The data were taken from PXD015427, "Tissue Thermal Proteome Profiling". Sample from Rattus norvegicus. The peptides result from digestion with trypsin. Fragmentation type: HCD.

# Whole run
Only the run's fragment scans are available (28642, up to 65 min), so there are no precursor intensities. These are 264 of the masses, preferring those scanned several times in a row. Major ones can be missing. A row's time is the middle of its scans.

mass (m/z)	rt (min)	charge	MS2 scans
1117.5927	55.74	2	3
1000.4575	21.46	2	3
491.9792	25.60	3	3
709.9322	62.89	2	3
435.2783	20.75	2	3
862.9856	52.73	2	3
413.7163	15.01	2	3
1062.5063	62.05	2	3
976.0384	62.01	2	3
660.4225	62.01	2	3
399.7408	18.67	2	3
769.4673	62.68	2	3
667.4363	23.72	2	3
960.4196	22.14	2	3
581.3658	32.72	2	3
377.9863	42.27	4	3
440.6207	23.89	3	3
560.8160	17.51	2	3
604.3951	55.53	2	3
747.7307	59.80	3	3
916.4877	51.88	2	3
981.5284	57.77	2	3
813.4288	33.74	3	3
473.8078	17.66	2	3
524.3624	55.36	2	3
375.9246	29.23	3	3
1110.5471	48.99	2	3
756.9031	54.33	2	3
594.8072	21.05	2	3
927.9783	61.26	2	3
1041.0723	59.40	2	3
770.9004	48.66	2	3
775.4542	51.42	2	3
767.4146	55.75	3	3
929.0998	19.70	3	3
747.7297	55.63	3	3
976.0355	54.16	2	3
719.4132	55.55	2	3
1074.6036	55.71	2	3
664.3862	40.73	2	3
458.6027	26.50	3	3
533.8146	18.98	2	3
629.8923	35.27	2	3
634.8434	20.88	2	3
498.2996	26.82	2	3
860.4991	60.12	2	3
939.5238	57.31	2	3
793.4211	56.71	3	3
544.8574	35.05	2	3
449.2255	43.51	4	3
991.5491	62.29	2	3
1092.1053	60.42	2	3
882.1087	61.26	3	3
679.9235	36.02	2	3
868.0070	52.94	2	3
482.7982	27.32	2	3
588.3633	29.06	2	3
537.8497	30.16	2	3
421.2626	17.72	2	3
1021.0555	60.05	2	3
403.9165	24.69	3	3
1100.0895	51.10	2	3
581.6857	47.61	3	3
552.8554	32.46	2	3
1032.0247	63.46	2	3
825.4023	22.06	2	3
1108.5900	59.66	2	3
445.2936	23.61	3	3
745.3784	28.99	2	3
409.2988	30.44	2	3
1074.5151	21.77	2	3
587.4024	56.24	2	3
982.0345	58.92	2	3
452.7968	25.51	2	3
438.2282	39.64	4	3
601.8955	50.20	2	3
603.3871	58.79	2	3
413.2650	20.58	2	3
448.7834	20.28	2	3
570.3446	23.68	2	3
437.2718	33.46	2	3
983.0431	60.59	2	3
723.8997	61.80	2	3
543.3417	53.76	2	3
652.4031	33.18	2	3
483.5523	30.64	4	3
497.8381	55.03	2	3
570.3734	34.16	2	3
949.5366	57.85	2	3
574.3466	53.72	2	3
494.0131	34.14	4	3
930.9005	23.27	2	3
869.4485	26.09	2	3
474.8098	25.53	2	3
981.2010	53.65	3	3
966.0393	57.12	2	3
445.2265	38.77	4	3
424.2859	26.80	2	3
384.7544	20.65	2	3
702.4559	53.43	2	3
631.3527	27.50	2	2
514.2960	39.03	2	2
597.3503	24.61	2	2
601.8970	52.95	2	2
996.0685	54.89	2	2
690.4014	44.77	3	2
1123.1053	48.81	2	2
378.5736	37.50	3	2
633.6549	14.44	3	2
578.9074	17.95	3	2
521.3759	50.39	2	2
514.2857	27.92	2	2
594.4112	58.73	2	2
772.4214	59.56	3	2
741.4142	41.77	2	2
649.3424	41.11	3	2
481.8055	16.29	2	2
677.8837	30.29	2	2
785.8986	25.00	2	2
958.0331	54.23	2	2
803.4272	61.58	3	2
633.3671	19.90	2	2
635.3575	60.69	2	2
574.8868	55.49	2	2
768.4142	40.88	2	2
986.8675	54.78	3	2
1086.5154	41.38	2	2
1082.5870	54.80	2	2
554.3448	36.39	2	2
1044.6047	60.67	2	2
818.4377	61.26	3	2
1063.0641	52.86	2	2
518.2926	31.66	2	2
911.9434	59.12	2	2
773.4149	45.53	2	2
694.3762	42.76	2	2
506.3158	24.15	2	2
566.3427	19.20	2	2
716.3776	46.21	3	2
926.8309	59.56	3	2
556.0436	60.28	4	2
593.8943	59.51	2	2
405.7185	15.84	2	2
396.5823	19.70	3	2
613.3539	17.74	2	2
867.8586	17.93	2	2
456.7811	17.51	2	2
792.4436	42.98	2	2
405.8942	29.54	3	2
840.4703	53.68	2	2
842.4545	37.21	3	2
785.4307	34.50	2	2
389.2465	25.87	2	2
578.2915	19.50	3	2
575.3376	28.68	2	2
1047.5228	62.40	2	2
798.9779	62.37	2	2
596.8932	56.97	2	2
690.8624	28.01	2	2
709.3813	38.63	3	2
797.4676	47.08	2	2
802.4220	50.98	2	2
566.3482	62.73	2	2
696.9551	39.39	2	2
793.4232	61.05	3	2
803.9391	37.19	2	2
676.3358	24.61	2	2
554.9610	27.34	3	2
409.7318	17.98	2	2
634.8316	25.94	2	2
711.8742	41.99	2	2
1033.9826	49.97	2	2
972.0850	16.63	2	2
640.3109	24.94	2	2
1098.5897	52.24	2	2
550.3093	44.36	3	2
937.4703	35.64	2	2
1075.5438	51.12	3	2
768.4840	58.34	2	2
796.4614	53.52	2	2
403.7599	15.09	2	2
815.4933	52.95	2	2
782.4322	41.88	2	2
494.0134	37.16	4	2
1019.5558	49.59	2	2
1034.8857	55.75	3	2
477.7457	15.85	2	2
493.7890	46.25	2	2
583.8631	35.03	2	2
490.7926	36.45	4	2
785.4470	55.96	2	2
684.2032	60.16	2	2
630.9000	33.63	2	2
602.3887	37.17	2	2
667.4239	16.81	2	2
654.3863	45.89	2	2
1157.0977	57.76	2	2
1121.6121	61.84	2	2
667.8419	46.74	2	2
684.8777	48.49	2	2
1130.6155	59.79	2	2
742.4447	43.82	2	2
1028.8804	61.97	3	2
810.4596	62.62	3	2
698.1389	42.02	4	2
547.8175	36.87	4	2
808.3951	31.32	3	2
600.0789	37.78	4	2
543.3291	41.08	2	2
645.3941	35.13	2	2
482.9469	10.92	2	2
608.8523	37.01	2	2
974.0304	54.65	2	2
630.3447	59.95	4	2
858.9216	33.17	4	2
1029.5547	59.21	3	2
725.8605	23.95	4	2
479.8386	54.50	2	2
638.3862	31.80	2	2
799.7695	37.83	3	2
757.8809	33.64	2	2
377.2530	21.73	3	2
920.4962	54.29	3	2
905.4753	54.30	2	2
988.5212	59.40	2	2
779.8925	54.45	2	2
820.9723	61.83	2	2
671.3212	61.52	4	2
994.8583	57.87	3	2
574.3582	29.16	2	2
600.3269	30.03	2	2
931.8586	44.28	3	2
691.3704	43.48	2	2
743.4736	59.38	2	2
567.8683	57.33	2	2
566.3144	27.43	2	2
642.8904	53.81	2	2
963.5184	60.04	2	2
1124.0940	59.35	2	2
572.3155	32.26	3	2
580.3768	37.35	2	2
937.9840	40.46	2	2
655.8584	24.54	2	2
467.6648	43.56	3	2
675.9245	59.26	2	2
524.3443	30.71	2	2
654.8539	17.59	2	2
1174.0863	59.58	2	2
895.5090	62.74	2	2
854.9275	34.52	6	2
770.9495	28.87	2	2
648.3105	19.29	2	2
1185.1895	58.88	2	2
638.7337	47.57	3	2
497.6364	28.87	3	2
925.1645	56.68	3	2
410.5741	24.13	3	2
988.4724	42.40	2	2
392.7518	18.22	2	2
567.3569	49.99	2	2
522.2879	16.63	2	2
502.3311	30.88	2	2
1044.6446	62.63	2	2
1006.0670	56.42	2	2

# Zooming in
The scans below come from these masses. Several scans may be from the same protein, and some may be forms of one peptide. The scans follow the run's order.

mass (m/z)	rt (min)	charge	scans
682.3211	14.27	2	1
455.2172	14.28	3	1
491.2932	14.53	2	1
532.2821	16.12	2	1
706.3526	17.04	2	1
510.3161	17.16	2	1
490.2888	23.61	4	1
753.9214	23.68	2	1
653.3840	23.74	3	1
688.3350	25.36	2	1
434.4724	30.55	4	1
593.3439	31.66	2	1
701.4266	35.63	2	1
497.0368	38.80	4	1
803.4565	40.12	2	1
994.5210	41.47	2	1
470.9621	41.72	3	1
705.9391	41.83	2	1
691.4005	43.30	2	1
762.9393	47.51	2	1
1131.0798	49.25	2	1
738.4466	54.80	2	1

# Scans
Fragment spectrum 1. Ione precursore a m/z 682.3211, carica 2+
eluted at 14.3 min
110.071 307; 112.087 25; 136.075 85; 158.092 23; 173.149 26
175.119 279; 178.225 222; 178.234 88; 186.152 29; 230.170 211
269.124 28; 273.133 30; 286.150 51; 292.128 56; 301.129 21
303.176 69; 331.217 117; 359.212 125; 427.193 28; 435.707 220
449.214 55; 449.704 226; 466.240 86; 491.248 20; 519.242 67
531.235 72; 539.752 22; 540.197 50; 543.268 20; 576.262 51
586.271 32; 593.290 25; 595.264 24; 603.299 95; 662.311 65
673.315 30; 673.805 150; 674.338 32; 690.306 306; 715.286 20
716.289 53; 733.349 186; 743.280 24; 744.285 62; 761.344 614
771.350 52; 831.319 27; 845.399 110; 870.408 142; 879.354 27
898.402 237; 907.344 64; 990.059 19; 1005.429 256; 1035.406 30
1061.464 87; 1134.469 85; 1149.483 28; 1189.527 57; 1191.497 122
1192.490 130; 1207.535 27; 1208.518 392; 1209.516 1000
Hits:
#1 (+229.16)-EC(+57.02)GNAHYQR, very strong
From: Peptidyl-prolyl cis-trans isomerase FKBP8 (Fkbp8, Q3B7U9)
Fragment ions:
imm H	110.07
imm R-NH3	112.09
imm Y	136.08
y1-NH3	158.09
y1	175.12
tag ion	230.17
int(HY-CO)	273.13
y2-NH3	286.15
int(YQ)	292.13
int(HY)	301.13
y2	303.18
a1	331.22
b1	359.21
y3-NH3	449.21
b6 2+	449.70
y3	466.24
a2	491.25
b2	519.24
b7 2+	531.24
b3	576.26
y4-NH3	586.27
b8 2+	595.26
y4	603.30
a4	662.31
parent-H2O 2+	673.32
parent-NH3 2+	673.81
y5	674.34
b4	690.31
a5	733.35
b5	761.34
y6-NH3	771.35
y7	845.40
a6	870.41
b6	898.40
y8	1005.43
b7	1061.46
b8	1189.53

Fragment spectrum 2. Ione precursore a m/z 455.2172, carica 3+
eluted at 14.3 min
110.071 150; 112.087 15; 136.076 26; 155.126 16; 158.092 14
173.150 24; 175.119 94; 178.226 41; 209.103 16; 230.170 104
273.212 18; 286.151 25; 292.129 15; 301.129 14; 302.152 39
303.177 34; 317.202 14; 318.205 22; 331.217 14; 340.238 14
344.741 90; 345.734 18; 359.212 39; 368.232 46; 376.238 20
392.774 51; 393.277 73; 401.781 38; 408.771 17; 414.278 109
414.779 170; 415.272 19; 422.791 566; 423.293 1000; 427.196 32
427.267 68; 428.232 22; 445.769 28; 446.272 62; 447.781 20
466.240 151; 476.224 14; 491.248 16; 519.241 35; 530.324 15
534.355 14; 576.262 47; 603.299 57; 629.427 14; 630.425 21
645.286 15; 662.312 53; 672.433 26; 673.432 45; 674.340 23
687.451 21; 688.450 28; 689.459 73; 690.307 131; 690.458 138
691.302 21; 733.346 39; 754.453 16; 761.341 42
The same neutral mass as scan 1, at another charge and at about the same time. Shared peaks include scan 1's b3, b4, b5, y1, y2, y3, y4 and y5.
Hits:
#1 (+229.16)-EC(+57.02)GNAHYQR, very strong
From: Peptidyl-prolyl cis-trans isomerase FKBP8 (Fkbp8, Q3B7U9)
Fragment ions:
imm H	110.07
imm R-NH3	112.09
imm Y	136.08
y1-NH3	158.09
y1	175.12
tag ion	230.17
y2-NH3	286.15
y4 2+	302.15
y2	303.18
a1	331.22
b1	359.21
y3	466.24
a2	491.25
b2	519.24
b3	576.26
y4	603.30
a4	662.31
y5	674.34
b4	690.31
a5	733.35
b5	761.34

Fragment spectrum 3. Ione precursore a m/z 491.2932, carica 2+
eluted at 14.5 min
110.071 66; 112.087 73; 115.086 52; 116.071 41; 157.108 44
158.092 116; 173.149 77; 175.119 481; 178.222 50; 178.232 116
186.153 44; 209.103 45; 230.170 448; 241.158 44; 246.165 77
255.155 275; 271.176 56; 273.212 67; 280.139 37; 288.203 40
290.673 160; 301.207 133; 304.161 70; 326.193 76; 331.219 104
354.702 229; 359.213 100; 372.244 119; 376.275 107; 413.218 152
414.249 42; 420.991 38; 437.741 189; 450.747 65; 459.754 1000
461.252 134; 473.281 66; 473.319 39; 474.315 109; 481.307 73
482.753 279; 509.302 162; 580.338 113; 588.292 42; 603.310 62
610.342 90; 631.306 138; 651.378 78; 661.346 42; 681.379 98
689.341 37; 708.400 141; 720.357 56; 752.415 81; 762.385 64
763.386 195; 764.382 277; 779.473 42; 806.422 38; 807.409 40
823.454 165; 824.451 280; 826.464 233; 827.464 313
Hits:
#1 (+229.16)-AAHAAGVR, very strong
From: Uridine phosphorylase (Upp1, Q499V1)
Fragment ions:
imm H	110.07
imm R-NH3	112.09
y1-H2O	157.11
y1-NH3	158.09
y1	175.12
tag ion	230.17
a1	273.21
int(AHA)	280.14
b4 2+	290.67
b1	301.21
b5 2+	326.19
b6 2+	354.70
b2	372.24
y5	473.28
a3	481.31
b3	509.30
b4	580.34
y6	610.34
b5	651.38
y7	681.38
b6	708.40

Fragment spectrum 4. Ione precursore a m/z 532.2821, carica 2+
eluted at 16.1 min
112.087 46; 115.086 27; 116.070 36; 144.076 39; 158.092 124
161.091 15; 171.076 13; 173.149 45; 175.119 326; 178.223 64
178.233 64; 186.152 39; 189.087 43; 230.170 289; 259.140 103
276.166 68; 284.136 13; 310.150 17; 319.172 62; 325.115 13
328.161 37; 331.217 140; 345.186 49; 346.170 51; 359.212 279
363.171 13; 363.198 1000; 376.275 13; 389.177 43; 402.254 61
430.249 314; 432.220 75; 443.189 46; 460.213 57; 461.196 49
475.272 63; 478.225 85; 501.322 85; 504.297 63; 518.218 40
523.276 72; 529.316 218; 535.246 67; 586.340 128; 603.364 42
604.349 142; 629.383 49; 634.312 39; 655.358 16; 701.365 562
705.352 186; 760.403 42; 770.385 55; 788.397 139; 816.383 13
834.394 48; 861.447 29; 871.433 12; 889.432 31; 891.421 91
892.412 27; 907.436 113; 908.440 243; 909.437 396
Hits:
#1 (+229.16)-EAVGN(+0.98)STR, very strong
From: Serine/threonine-protein phosphatase 2A activator (Ptpa, F7FF51)
Fragment ions:
imm R-NH3	112.09
y1-NH3	158.09
int(ST-CO)	161.09
int(ST-H2O)	171.08
y1	175.12
int(ST)	189.09
tag ion	230.17
y2-NH3	259.14
y2	276.17
a1	331.22
y3-H2O	345.19
y3-NH3	346.17
b1	359.21
y3	363.20
a2	402.25
b2	430.25
y4-H2O	460.21
y4-NH3	461.20
y4	478.23
a3	501.32
y5-NH3	518.22
parent-H2O 2+	523.28
b3	529.32
y5	535.25
b4	586.34
y6	634.31
b5	701.37
y7	705.35
a6	760.40
b6-H2O	770.39
b6	788.40
b7-H2O	871.43

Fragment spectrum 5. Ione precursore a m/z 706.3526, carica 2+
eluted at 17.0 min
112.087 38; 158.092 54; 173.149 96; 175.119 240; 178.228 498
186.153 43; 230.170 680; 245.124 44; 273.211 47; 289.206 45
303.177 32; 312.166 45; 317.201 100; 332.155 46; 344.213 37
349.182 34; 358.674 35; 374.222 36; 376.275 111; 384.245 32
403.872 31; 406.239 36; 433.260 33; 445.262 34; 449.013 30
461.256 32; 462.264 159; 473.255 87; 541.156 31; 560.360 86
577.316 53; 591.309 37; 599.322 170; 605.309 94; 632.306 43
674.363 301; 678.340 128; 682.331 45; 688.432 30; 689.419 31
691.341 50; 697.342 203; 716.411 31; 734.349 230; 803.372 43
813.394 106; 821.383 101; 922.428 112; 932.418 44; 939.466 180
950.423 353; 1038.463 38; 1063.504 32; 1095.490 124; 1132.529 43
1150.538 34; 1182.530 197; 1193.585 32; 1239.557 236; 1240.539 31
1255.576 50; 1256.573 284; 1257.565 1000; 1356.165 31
Hits:
#1 (+229.16)-SGSGSESELSSR, strong
From: Dishevelled segment polarity protein 2 (Dvl2, D3ZB71)
Fragment ions:
imm R-NH3	112.09
y1-NH3	158.09
y1	175.12
tag ion	230.17
y2-NH3	245.12
a1	289.21
b1	317.20
y3-NH3	332.16
y3	349.18
b2	374.22
a3	433.26
b3	461.26
y4	462.26
a5	577.32
y5	591.31
b5	605.31
y6	678.34
parent-H2O 2+	697.34
b6	734.35
b7-H2O	803.37
b7	821.38
a8	922.43
b8-H2O	932.42
b8	950.42
y10	1038.46
b9	1063.50
y11	1095.49
b10-H2O	1132.53
b10	1150.54

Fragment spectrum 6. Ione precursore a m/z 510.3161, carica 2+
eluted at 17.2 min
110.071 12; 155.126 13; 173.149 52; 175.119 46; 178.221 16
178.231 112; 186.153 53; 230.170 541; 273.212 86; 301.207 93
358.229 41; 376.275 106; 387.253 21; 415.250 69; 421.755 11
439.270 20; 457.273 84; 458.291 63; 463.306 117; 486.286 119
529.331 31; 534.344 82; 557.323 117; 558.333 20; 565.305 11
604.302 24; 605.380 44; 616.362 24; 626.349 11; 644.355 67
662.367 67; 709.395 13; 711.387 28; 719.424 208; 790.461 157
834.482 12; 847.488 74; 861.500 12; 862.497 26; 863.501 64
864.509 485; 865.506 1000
Hits:
#1 (+229.16)-AGGAASK(+229.16), very strong
From: AN1-type zinc finger protein 1 (Zfand1, A6IH39)
Fragment ions:
tag ion	230.17
a1	273.21
b1	301.21
b2	358.23
y1	376.28
a3	387.25
b3	415.25
a4	458.29
y2	463.31
b4	486.29
a5	529.33
y3	534.34
b5	557.32
y4	605.38
a6	616.36
b6-H2O	626.35
b6	644.36
y6	719.42

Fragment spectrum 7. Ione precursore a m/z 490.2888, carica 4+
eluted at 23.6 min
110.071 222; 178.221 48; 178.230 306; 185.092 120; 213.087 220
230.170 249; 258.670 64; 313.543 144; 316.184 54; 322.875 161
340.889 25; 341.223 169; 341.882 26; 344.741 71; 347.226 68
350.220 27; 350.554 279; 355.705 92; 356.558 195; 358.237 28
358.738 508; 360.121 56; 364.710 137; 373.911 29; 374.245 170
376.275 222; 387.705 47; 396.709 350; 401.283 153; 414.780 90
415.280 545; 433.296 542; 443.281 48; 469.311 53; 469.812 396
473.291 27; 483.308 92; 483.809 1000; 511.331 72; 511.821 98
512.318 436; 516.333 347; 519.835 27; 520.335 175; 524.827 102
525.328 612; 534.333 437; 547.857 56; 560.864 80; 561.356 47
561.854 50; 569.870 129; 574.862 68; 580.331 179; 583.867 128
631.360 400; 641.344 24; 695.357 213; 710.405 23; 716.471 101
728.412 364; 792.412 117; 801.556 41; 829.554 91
Hits:
#1 (+229.16)-K(+229.16)EIHTVPDM(+15.99)GK(+229.16), very strong
From: Serine/threonine-protein phosphatase 2A activator (Ptpa, F7FF51)
Fragment ions:
imm H	110.07
int(PD-CO)	185.09
int(PD)	213.09
tag ion	230.17
b4 3+	322.88
b5 3+	356.56
b2 2+	358.74
int(PDM(+15.99))	360.12
y5-CH4SO 2+	364.71
y1	376.28
y5-H2O 2+	387.71
y5 2+	396.71
b3 2+	415.28
y2	433.30
b4 2+	483.81
y3-CH4SO	516.33
b5-H2O 2+	525.33
b5 2+	534.33
b6-H2O 2+	574.86
y3	580.33
b6 2+	583.87
y4-CH4SO	631.36
y4	695.36
b2	716.47
y5-CH4SO	728.41
y5	792.41
a3	801.56
b3	829.55

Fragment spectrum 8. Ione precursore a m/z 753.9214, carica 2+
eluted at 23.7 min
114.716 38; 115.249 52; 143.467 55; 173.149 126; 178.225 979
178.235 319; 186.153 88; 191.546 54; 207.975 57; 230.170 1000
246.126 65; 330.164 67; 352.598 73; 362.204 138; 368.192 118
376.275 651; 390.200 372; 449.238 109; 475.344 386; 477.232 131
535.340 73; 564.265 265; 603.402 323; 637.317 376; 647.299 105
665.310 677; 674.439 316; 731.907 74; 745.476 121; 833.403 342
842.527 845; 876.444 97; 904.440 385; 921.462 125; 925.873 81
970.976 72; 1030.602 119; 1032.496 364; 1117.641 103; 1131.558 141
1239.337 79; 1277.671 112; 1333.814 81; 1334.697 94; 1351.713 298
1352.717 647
Hits:
#1 (+229.16)-C(+57.02)SSTPAAQVK(+229.16), very strong
From: RNA-binding protein 33 (Rbm33, D3ZTA8)
Fragment ions:
tag ion	230.17
a1	362.20
int(PAAQ)	368.19
y1	376.28
b1	390.20
a2	449.24
y2	475.34
b2	477.23
b3	564.27
y3	603.40
a4	637.32
b4-H2O	647.30
b4	665.31
y4	674.44
y5	745.48
b6	833.40
y6	842.53
a7	876.44
b7	904.44
y8	1030.60
b8	1032.50
y9	1117.64
b9	1131.56

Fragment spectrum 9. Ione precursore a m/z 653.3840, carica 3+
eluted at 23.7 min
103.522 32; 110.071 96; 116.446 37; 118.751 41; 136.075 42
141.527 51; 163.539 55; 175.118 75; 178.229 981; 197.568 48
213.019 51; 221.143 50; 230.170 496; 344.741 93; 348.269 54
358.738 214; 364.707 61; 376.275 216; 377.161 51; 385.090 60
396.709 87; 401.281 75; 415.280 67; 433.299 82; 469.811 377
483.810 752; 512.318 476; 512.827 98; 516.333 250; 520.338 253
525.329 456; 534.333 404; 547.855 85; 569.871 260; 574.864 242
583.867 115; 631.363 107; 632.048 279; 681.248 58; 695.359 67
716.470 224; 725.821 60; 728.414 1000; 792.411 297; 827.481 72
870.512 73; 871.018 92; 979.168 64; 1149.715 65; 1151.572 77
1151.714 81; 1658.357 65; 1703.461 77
Same neutral mass as scan 7, at another charge and at about the same time. Shared peaks include that scan's b4 2+, b5 2+, b6 2+, y1, y2, y4, y5 and y5 2+.
Hits:
#1 (+229.16)-K(+229.16)EIHTVPDM(+15.99)GK(+229.16), very strong
From: Serine/threonine-protein phosphatase 2A activator (Ptpa, F7FF51)
Fragment ions:
imm H	110.07
tag ion	230.17
b2 2+	358.74
y1	376.28
y5 2+	396.71
b3 2+	415.28
y2	433.30
b4 2+	483.81
y3-CH4SO	516.33
b5-H2O 2+	525.33
b5 2+	534.33
b6-H2O 2+	574.86
b6 2+	583.87
y4-CH4SO	631.36
parent-CH4SO 3+	632.05
y4	695.36
b2	716.47
y5-CH4SO	728.41
y5	792.41
y6-CH4SO	827.48

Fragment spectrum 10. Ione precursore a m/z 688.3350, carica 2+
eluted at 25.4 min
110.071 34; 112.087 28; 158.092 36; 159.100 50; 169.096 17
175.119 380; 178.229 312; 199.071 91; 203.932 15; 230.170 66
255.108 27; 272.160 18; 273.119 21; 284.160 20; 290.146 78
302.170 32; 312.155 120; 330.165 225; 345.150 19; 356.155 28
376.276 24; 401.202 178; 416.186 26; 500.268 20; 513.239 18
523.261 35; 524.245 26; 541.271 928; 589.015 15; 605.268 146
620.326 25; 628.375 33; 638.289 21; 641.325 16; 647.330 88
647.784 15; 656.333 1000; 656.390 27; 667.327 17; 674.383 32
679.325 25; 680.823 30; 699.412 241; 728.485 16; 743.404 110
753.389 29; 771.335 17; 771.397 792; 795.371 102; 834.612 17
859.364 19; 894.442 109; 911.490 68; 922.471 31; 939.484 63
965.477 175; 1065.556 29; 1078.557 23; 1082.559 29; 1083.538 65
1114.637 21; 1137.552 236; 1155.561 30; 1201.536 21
Hits:
#1 (+42.01)-SSLAVRDPAM(+15.99)DR, very strong
From: Cleavage stimulation factor subunit 2, tau variant (Cstf2t, A0ABK0L6W5)
Fragment ions:
imm R-NH3	112.09
y1-NH3	158.09
y1	175.12
b2-H2O	199.07
int(SLA)	272.16
y2-NH3	273.12
y2	290.15
a3	302.17
b3-H2O	312.16
b3	330.17
b4	401.20
b5	500.27
y5-CH4SO	541.27
y5	605.27
parent-CH4SO 2+	656.33
parent-H2O 2+	679.33
a7	743.40
b7-H2O	753.39
b7	771.40
y7-NH3	859.36
a9	911.49
b9-NH3	922.47
b9	939.48
b11-CH4SO	1137.55
b11	1201.54

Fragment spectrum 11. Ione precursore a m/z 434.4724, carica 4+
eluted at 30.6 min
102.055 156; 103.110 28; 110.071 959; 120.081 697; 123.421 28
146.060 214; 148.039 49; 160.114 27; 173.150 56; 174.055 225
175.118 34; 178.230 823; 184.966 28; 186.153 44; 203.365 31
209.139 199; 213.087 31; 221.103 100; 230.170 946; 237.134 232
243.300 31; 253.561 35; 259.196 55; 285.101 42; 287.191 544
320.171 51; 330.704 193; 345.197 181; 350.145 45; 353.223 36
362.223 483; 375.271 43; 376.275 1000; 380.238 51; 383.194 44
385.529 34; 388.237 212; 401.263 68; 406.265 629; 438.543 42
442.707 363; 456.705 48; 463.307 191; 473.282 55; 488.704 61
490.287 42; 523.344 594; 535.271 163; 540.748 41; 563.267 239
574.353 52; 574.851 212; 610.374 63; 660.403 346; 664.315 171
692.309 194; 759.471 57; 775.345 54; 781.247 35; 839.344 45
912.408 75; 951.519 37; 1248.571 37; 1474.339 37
Hits:
#1 (+229.16)-DW(+31.99)EM(+15.99)HVHFK(+229.16), strong
From: Lman2 protein (Lman2, B0BNG3)
Fragment ions:
imm E	102.06
imm H	110.07
imm F	120.08
int(HV-CO)	209.14
tag ion	230.17
int(HV)	237.13
int(M(+15.99)H)	285.10
y3 2+	330.70
b1	345.20
y1	376.28
y4 2+	380.24
b5 2+	488.70
y2	523.34
a2	535.27
b2	563.27
y3	660.40
a3	664.32
b3	692.31
y4	759.47
b4-CH4SO	775.35
b4	839.34
b5-CH4SO	912.41

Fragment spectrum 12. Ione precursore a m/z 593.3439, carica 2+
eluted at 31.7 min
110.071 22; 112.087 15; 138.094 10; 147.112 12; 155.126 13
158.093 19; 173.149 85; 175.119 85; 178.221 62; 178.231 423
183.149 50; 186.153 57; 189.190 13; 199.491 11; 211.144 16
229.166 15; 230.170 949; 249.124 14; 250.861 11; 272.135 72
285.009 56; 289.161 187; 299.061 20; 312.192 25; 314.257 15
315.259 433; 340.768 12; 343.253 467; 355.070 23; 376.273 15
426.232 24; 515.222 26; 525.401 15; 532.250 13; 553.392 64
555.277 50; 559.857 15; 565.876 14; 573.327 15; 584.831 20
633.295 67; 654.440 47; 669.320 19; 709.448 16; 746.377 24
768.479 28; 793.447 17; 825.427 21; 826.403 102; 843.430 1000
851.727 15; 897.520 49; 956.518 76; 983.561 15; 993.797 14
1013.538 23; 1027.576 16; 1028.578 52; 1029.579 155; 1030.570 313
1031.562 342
Hits:
#1 (+229.16)-IPITNENR, very strong
From: Ubiquitin-protein ligase E3A (Ube3a, A0ABK0L068)
Fragment ions:
imm R-NH3	112.09
y1-NH3	158.09
y1	175.12
int(PI-CO)	183.15
int(PI)	211.14
tag ion	230.17
y2-NH3	272.14
y2	289.16
int(PIT)	312.19
a1	315.26
b1	343.25
int(PITN)	426.23
y4-NH3	515.22
a3	525.40
y4	532.25
b3	553.39
int(PITNE)	555.28
parent-NH3 2+	584.83
y5	633.30
b4	654.44
int(PITNEN)	669.32
y6	746.38
b5	768.48
y7-H2O	825.43
y7-NH3	826.40
y7	843.43
b6	897.52

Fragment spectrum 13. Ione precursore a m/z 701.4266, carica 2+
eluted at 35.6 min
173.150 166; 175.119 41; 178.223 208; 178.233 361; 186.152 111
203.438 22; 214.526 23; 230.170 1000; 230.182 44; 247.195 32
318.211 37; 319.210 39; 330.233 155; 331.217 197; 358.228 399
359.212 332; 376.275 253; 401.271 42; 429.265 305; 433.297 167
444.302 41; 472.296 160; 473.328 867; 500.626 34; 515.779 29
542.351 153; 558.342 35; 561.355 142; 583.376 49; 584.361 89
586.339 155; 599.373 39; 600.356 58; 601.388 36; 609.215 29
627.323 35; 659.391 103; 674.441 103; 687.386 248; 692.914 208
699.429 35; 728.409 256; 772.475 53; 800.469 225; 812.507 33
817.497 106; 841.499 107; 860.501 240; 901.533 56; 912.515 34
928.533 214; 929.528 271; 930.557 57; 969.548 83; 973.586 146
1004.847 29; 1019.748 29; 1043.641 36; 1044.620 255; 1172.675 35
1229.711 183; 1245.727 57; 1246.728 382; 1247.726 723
Hits:
#1 (+229.16)-QALGELQGK(+229.16), very strong
From: FAD synthase (rCG_62600, A6J6F7)
Fragment ions:
tag ion	230.17
a1	330.23
b1	358.23
y1	376.28
a2	401.27
b2	429.27
y2	433.30
b3	542.35
y3	561.36
b4	599.37
y4	674.44
parent-NH3 2+	692.91
b5	728.41
b6	841.50
y6	860.50
b7	969.55
y7	973.59
y8	1044.62
Looks chimeric with: (+229.16)-ELNTLQPK(+229.16) (2+, m/z 700.93): b2 472.30, y2 473.33, b3 586.34, y3 601.39, b4 687.39, b5 800.47, b6 928.53

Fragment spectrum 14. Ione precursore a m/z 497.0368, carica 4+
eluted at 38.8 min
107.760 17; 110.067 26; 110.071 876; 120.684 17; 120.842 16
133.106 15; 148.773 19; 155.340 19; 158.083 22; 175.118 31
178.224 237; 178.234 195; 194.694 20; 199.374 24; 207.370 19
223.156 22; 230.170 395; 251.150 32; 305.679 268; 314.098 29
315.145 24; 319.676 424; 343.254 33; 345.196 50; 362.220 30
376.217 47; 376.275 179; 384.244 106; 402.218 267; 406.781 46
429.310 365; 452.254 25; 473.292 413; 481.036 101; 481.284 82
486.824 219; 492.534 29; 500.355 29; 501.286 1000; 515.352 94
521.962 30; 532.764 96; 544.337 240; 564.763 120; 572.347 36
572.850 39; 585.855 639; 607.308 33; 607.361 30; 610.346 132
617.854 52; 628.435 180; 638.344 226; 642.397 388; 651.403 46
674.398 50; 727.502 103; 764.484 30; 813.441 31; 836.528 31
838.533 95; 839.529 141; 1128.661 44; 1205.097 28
Hits:
#1 (+229.16)-DGVHLM(+15.99)DDIVIRK(+229.16), very strong
From: 1,5-anhydro-D-fructose reductase (Akr1e2, Q5U1Y4)
Fragment ions:
imm H	110.07
int(HL-CO)	223.16
tag ion	230.17
int(HL)	251.15
b4 2+	319.68
b1	345.20
b5 2+	376.22
y1	376.28
b2	402.22
y5 2+	429.31
a3	473.29
parent-CH4SO 4+	481.04
parent-CH4SO 4+ isotope	481.28
y6 2+	486.82
parent-H2O 4+	492.53
b3	501.29
y2-NH3	515.35
y7 2+	544.34
b8 2+	564.76
y8-CH4SO 2+	585.86
a4	610.35
y8 2+	617.85
y3-NH3	628.44
b4	638.34
y9-CH4SO 2+	642.40
y9 2+	674.40
y4-NH3	727.50

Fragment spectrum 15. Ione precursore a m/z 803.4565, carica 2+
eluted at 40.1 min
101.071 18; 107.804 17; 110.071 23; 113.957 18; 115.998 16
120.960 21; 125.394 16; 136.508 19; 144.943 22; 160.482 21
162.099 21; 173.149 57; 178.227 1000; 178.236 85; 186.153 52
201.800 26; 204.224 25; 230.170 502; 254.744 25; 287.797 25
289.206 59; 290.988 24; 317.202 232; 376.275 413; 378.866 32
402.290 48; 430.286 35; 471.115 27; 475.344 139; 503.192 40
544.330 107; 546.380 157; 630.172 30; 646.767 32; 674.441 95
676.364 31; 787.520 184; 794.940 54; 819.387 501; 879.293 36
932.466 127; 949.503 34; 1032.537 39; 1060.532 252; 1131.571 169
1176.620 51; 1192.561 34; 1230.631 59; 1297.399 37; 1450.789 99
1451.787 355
Hits:
#1 (+229.16)-SLNC(+57.02)DLQAVK(+229.16), very strong
From: SH2 domain-containing protein 4A (Sh2d4a, Q6AYC8)
Fragment ions:
imm Q	101.07
tag ion	230.17
a1	289.21
b1	317.20
y1	376.28
a2	402.29
b2	430.29
y2	475.34
int(LNC(+57.02)D)	503.19
b3	544.33
y3	546.38
y4	674.44
y5	787.52
parent-NH3 2+	794.94
b5	819.39
b6	932.47
a7	1032.54
b7	1060.53
b8	1131.57
y8	1176.62
b9	1230.63

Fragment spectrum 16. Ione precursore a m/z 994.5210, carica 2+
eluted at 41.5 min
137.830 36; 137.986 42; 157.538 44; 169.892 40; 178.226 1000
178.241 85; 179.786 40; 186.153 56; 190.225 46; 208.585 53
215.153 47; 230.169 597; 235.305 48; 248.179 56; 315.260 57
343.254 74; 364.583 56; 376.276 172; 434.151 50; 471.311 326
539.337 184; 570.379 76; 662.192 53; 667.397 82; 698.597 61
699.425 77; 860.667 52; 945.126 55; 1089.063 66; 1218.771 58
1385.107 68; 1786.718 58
Hits:
#1 (+229.16)-LQVEGGGC(+57.02)SGFQYK(+229.16), very strong
From: Iron-sulfur cluster assembly 2 homolog, mitochondrial (Isca2, A0A8I5ZSL2)
Fragment ions:
tag ion	230.17
a1	315.26
b1	343.25
y1	376.28
b2	471.31
y2	539.34
b3	570.38
y3	667.40
b4	699.43

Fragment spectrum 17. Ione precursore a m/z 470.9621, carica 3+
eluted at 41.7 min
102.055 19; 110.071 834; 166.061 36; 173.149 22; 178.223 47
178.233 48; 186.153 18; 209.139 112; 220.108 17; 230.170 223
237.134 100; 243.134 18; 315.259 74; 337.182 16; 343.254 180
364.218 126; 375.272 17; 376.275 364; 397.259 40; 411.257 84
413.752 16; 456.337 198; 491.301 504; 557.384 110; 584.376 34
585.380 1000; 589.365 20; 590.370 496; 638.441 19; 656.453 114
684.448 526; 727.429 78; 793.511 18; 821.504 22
Hits:
#1 (+229.16)-ILEVHVDK(+229.16), weak
#2 (+229.16)-IIEVHVDK(+229.16), very weak
From: DnaJ homolog subfamily A member 2 (Dnaja2, O35824)
Fragment ions (top candidate):
imm E	102.06
imm H	110.07
int(VH-CO)	209.14
tag ion	230.17
int(VH)	237.13
int(LE)	243.13
a1	315.26
b1	343.25
y4 2+	364.22
y1	376.28
b5 2+	411.26
y5 2+	413.75
b2	456.34
y2	491.30
a3	557.38
b3	585.38
y3	590.37
a4	656.45
b4	684.45
y4	727.43
a5	793.51
b5	821.50

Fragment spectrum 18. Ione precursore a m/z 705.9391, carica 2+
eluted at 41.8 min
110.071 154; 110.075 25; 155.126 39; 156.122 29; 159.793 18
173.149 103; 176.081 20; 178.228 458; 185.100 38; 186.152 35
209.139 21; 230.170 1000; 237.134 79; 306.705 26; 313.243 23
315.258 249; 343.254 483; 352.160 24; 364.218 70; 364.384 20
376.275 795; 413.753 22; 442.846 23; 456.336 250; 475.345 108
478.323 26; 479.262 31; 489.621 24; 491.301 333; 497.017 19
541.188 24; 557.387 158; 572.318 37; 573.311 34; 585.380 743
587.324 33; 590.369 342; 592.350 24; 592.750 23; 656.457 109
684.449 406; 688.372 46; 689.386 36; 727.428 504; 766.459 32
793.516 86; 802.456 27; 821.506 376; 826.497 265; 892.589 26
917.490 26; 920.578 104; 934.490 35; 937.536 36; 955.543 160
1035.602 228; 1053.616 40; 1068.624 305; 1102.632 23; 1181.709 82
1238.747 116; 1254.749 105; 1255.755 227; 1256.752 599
Hits:
#1 (+229.16)-ILEVHVDK(+229.16), weak
#2 (+229.16)-IIEVHVDK(+229.16), very weak
From: DnaJ homolog subfamily A member 2 (Dnaja2, O35824)
Fragment ions (top candidate):
imm H	110.07
int(VH-CO)	209.14
tag ion	230.17
int(VH)	237.13
a1	315.26
b1	343.25
int(HVD)	352.16
y4 2+	364.22
y1	376.28
y5 2+	413.75
b2	456.34
int(LEVH)	479.26
y2	491.30
a3	557.39
b3	585.38
y3	590.37
a4	656.46
b4	684.45
y4	727.43
a5	793.52
b5	821.51
y5	826.50
b6	920.58
y6-H2O	937.54
y6	955.54
b7	1035.60
y7	1068.62

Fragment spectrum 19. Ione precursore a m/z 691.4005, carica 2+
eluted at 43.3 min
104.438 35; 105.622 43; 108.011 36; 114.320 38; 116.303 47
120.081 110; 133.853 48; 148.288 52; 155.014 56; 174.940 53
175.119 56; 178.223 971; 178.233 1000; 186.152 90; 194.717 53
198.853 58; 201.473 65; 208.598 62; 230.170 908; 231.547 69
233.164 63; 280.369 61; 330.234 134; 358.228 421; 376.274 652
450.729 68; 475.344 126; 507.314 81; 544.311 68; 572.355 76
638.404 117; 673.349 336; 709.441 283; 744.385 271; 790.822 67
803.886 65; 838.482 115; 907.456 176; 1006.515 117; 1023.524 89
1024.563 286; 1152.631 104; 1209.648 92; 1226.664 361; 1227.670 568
Hits:
#1 (+229.16)-QWEAYVK(+229.16), very strong
From: ubiquitinyl hydrolase 1 (Usp11, A0A8L2QN44)
Fragment ions:
tag ion	230.17
a1	330.23
b1	358.23
y1	376.27
y2	475.34
b2	544.31
y3	638.40
b3	673.35
y4	709.44
b4	744.39
y5	838.48
b5	907.46
b6	1006.52
y6	1024.56

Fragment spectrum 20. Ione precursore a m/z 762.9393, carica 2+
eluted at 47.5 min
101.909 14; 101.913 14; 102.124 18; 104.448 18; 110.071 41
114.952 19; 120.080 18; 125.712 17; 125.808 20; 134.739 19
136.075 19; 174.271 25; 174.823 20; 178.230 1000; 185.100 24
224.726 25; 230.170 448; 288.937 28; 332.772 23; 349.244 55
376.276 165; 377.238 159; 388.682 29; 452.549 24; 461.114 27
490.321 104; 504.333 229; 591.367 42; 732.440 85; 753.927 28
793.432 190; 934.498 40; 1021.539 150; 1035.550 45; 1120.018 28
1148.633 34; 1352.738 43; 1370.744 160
Hits:
#1 (+229.16)-FLTSDLDQK(+229.16), very strong
From: UTP20 small subunit processome component (Utp20, F1LXT3)
Fragment ions:
imm F	120.08
tag ion	230.17
a1	349.24
y1	376.28
b1	377.24
b2	490.32
y2	504.33
b3	591.37
y4	732.44
parent-H2O 2+	753.93
b5	793.43
y6	934.50
b7	1021.54
y7	1035.55
y8	1148.63

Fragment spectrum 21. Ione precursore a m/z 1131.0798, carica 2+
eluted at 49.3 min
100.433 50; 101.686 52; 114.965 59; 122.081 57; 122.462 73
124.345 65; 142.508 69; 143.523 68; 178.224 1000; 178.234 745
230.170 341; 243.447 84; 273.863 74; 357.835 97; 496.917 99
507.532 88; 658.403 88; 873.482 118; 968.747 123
Hits: not identified

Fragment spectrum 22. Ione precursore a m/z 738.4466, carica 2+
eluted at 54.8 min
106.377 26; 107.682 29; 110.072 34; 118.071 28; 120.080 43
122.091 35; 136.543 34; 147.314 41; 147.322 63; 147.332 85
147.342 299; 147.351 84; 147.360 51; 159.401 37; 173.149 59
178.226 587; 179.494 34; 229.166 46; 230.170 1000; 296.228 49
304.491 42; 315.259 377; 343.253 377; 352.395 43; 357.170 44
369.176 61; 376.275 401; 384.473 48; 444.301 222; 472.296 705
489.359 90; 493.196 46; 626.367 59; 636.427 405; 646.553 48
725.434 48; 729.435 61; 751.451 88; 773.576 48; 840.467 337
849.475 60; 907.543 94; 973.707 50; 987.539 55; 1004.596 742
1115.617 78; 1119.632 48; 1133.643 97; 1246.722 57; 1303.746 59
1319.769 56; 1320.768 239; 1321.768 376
Hits:
#1 (+229.16)-IEPGVN(+0.98)FLK(+229.16), very strong
From: Lman2 protein (Lman2, B0BNG3)
Fragment ions:
imm F	120.08
tag ion	230.17
a1	315.26
b1	343.25
int(PGVN(+0.98))	369.18
y1	376.28
a2	444.30
b2	472.30
y2	489.36
b4	626.37
y3	636.43
b5	725.43
parent-H2O 2+	729.44
y4	751.45
b6	840.47
y6	907.54
b7	987.54
y7	1004.60
y8-H2O	1115.62
y8	1133.64

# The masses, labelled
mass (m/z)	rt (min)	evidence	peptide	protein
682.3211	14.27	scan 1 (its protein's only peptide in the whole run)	(+229.16)-EC(+57.02)GNAHYQR	Fkbp8 (rests on one peptide)
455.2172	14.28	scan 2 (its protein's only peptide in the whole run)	(+229.16)-EC(+57.02)GNAHYQR	Fkbp8 (rests on one peptide)
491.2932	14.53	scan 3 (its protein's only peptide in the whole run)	(+229.16)-AAHAAGVR	Upp1 (rests on one peptide)
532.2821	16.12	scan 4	(+229.16)-EAVGN(+0.98)STR	Ptpa
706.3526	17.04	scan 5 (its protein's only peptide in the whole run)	(+229.16)-SGSGSESELSSR	Dvl2 (rests on one peptide)
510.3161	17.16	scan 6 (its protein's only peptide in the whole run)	(+229.16)-AGGAASK(+229.16)	Zfand1 (rests on one peptide)
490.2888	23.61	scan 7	(+229.16)-K(+229.16)EIHTVPDM(+15.99)GK(+229.16)	Ptpa
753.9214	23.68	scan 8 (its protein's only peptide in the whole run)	(+229.16)-C(+57.02)SSTPAAQVK(+229.16)	Rbm33 (rests on one peptide)
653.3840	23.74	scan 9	(+229.16)-K(+229.16)EIHTVPDM(+15.99)GK(+229.16)	Ptpa
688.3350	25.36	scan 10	(+42.01)-SSLAVRDPAM(+15.99)DR	Cstf2t
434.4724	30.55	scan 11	(+229.16)-DW(+31.99)EM(+15.99)HVHFK(+229.16)	Lman2
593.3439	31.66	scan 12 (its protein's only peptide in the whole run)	(+229.16)-IPITNENR	Ube3a (rests on one peptide)
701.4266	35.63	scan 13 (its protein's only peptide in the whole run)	(+229.16)-QALGELQGK(+229.16)	FAD synthase (A6J6F7) (rests on one peptide)
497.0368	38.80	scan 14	(+229.16)-DGVHLM(+15.99)DDIVIRK(+229.16)	Akr1e2
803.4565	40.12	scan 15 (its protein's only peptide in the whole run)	(+229.16)-SLNC(+57.02)DLQAVK(+229.16)	Sh2d4a (rests on one peptide)
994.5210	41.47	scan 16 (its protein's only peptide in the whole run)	(+229.16)-LQVEGGGC(+57.02)SGFQYK(+229.16)	Isca2 (rests on one peptide)
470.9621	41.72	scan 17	(+229.16)-ILEVHVDK(+229.16) (I or L uncertain)	Dnaja2
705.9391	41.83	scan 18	(+229.16)-ILEVHVDK(+229.16) (I or L uncertain)	Dnaja2
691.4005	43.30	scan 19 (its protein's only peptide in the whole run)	(+229.16)-QWEAYVK(+229.16)	Usp11 (rests on one peptide)
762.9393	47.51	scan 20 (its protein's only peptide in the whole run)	(+229.16)-FLTSDLDQK(+229.16)	Utp20 (rests on one peptide)
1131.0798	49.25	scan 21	no label	-
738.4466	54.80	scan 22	(+229.16)-IEPGVN(+0.98)FLK(+229.16)	Lman2

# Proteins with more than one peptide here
- Scans 4, 7 and 9: 2 peptides of Serine/threonine-protein phosphatase 2A activator (Ptpa, F7FF51). These scans cover residues 28-38 and 141-148 of its 346 residues.
- Scans 11 and 22: 2 peptides of Lman2 protein (Lman2, B0BNG3). These scans cover residues 113-121 and 294-302 of its 358 residues.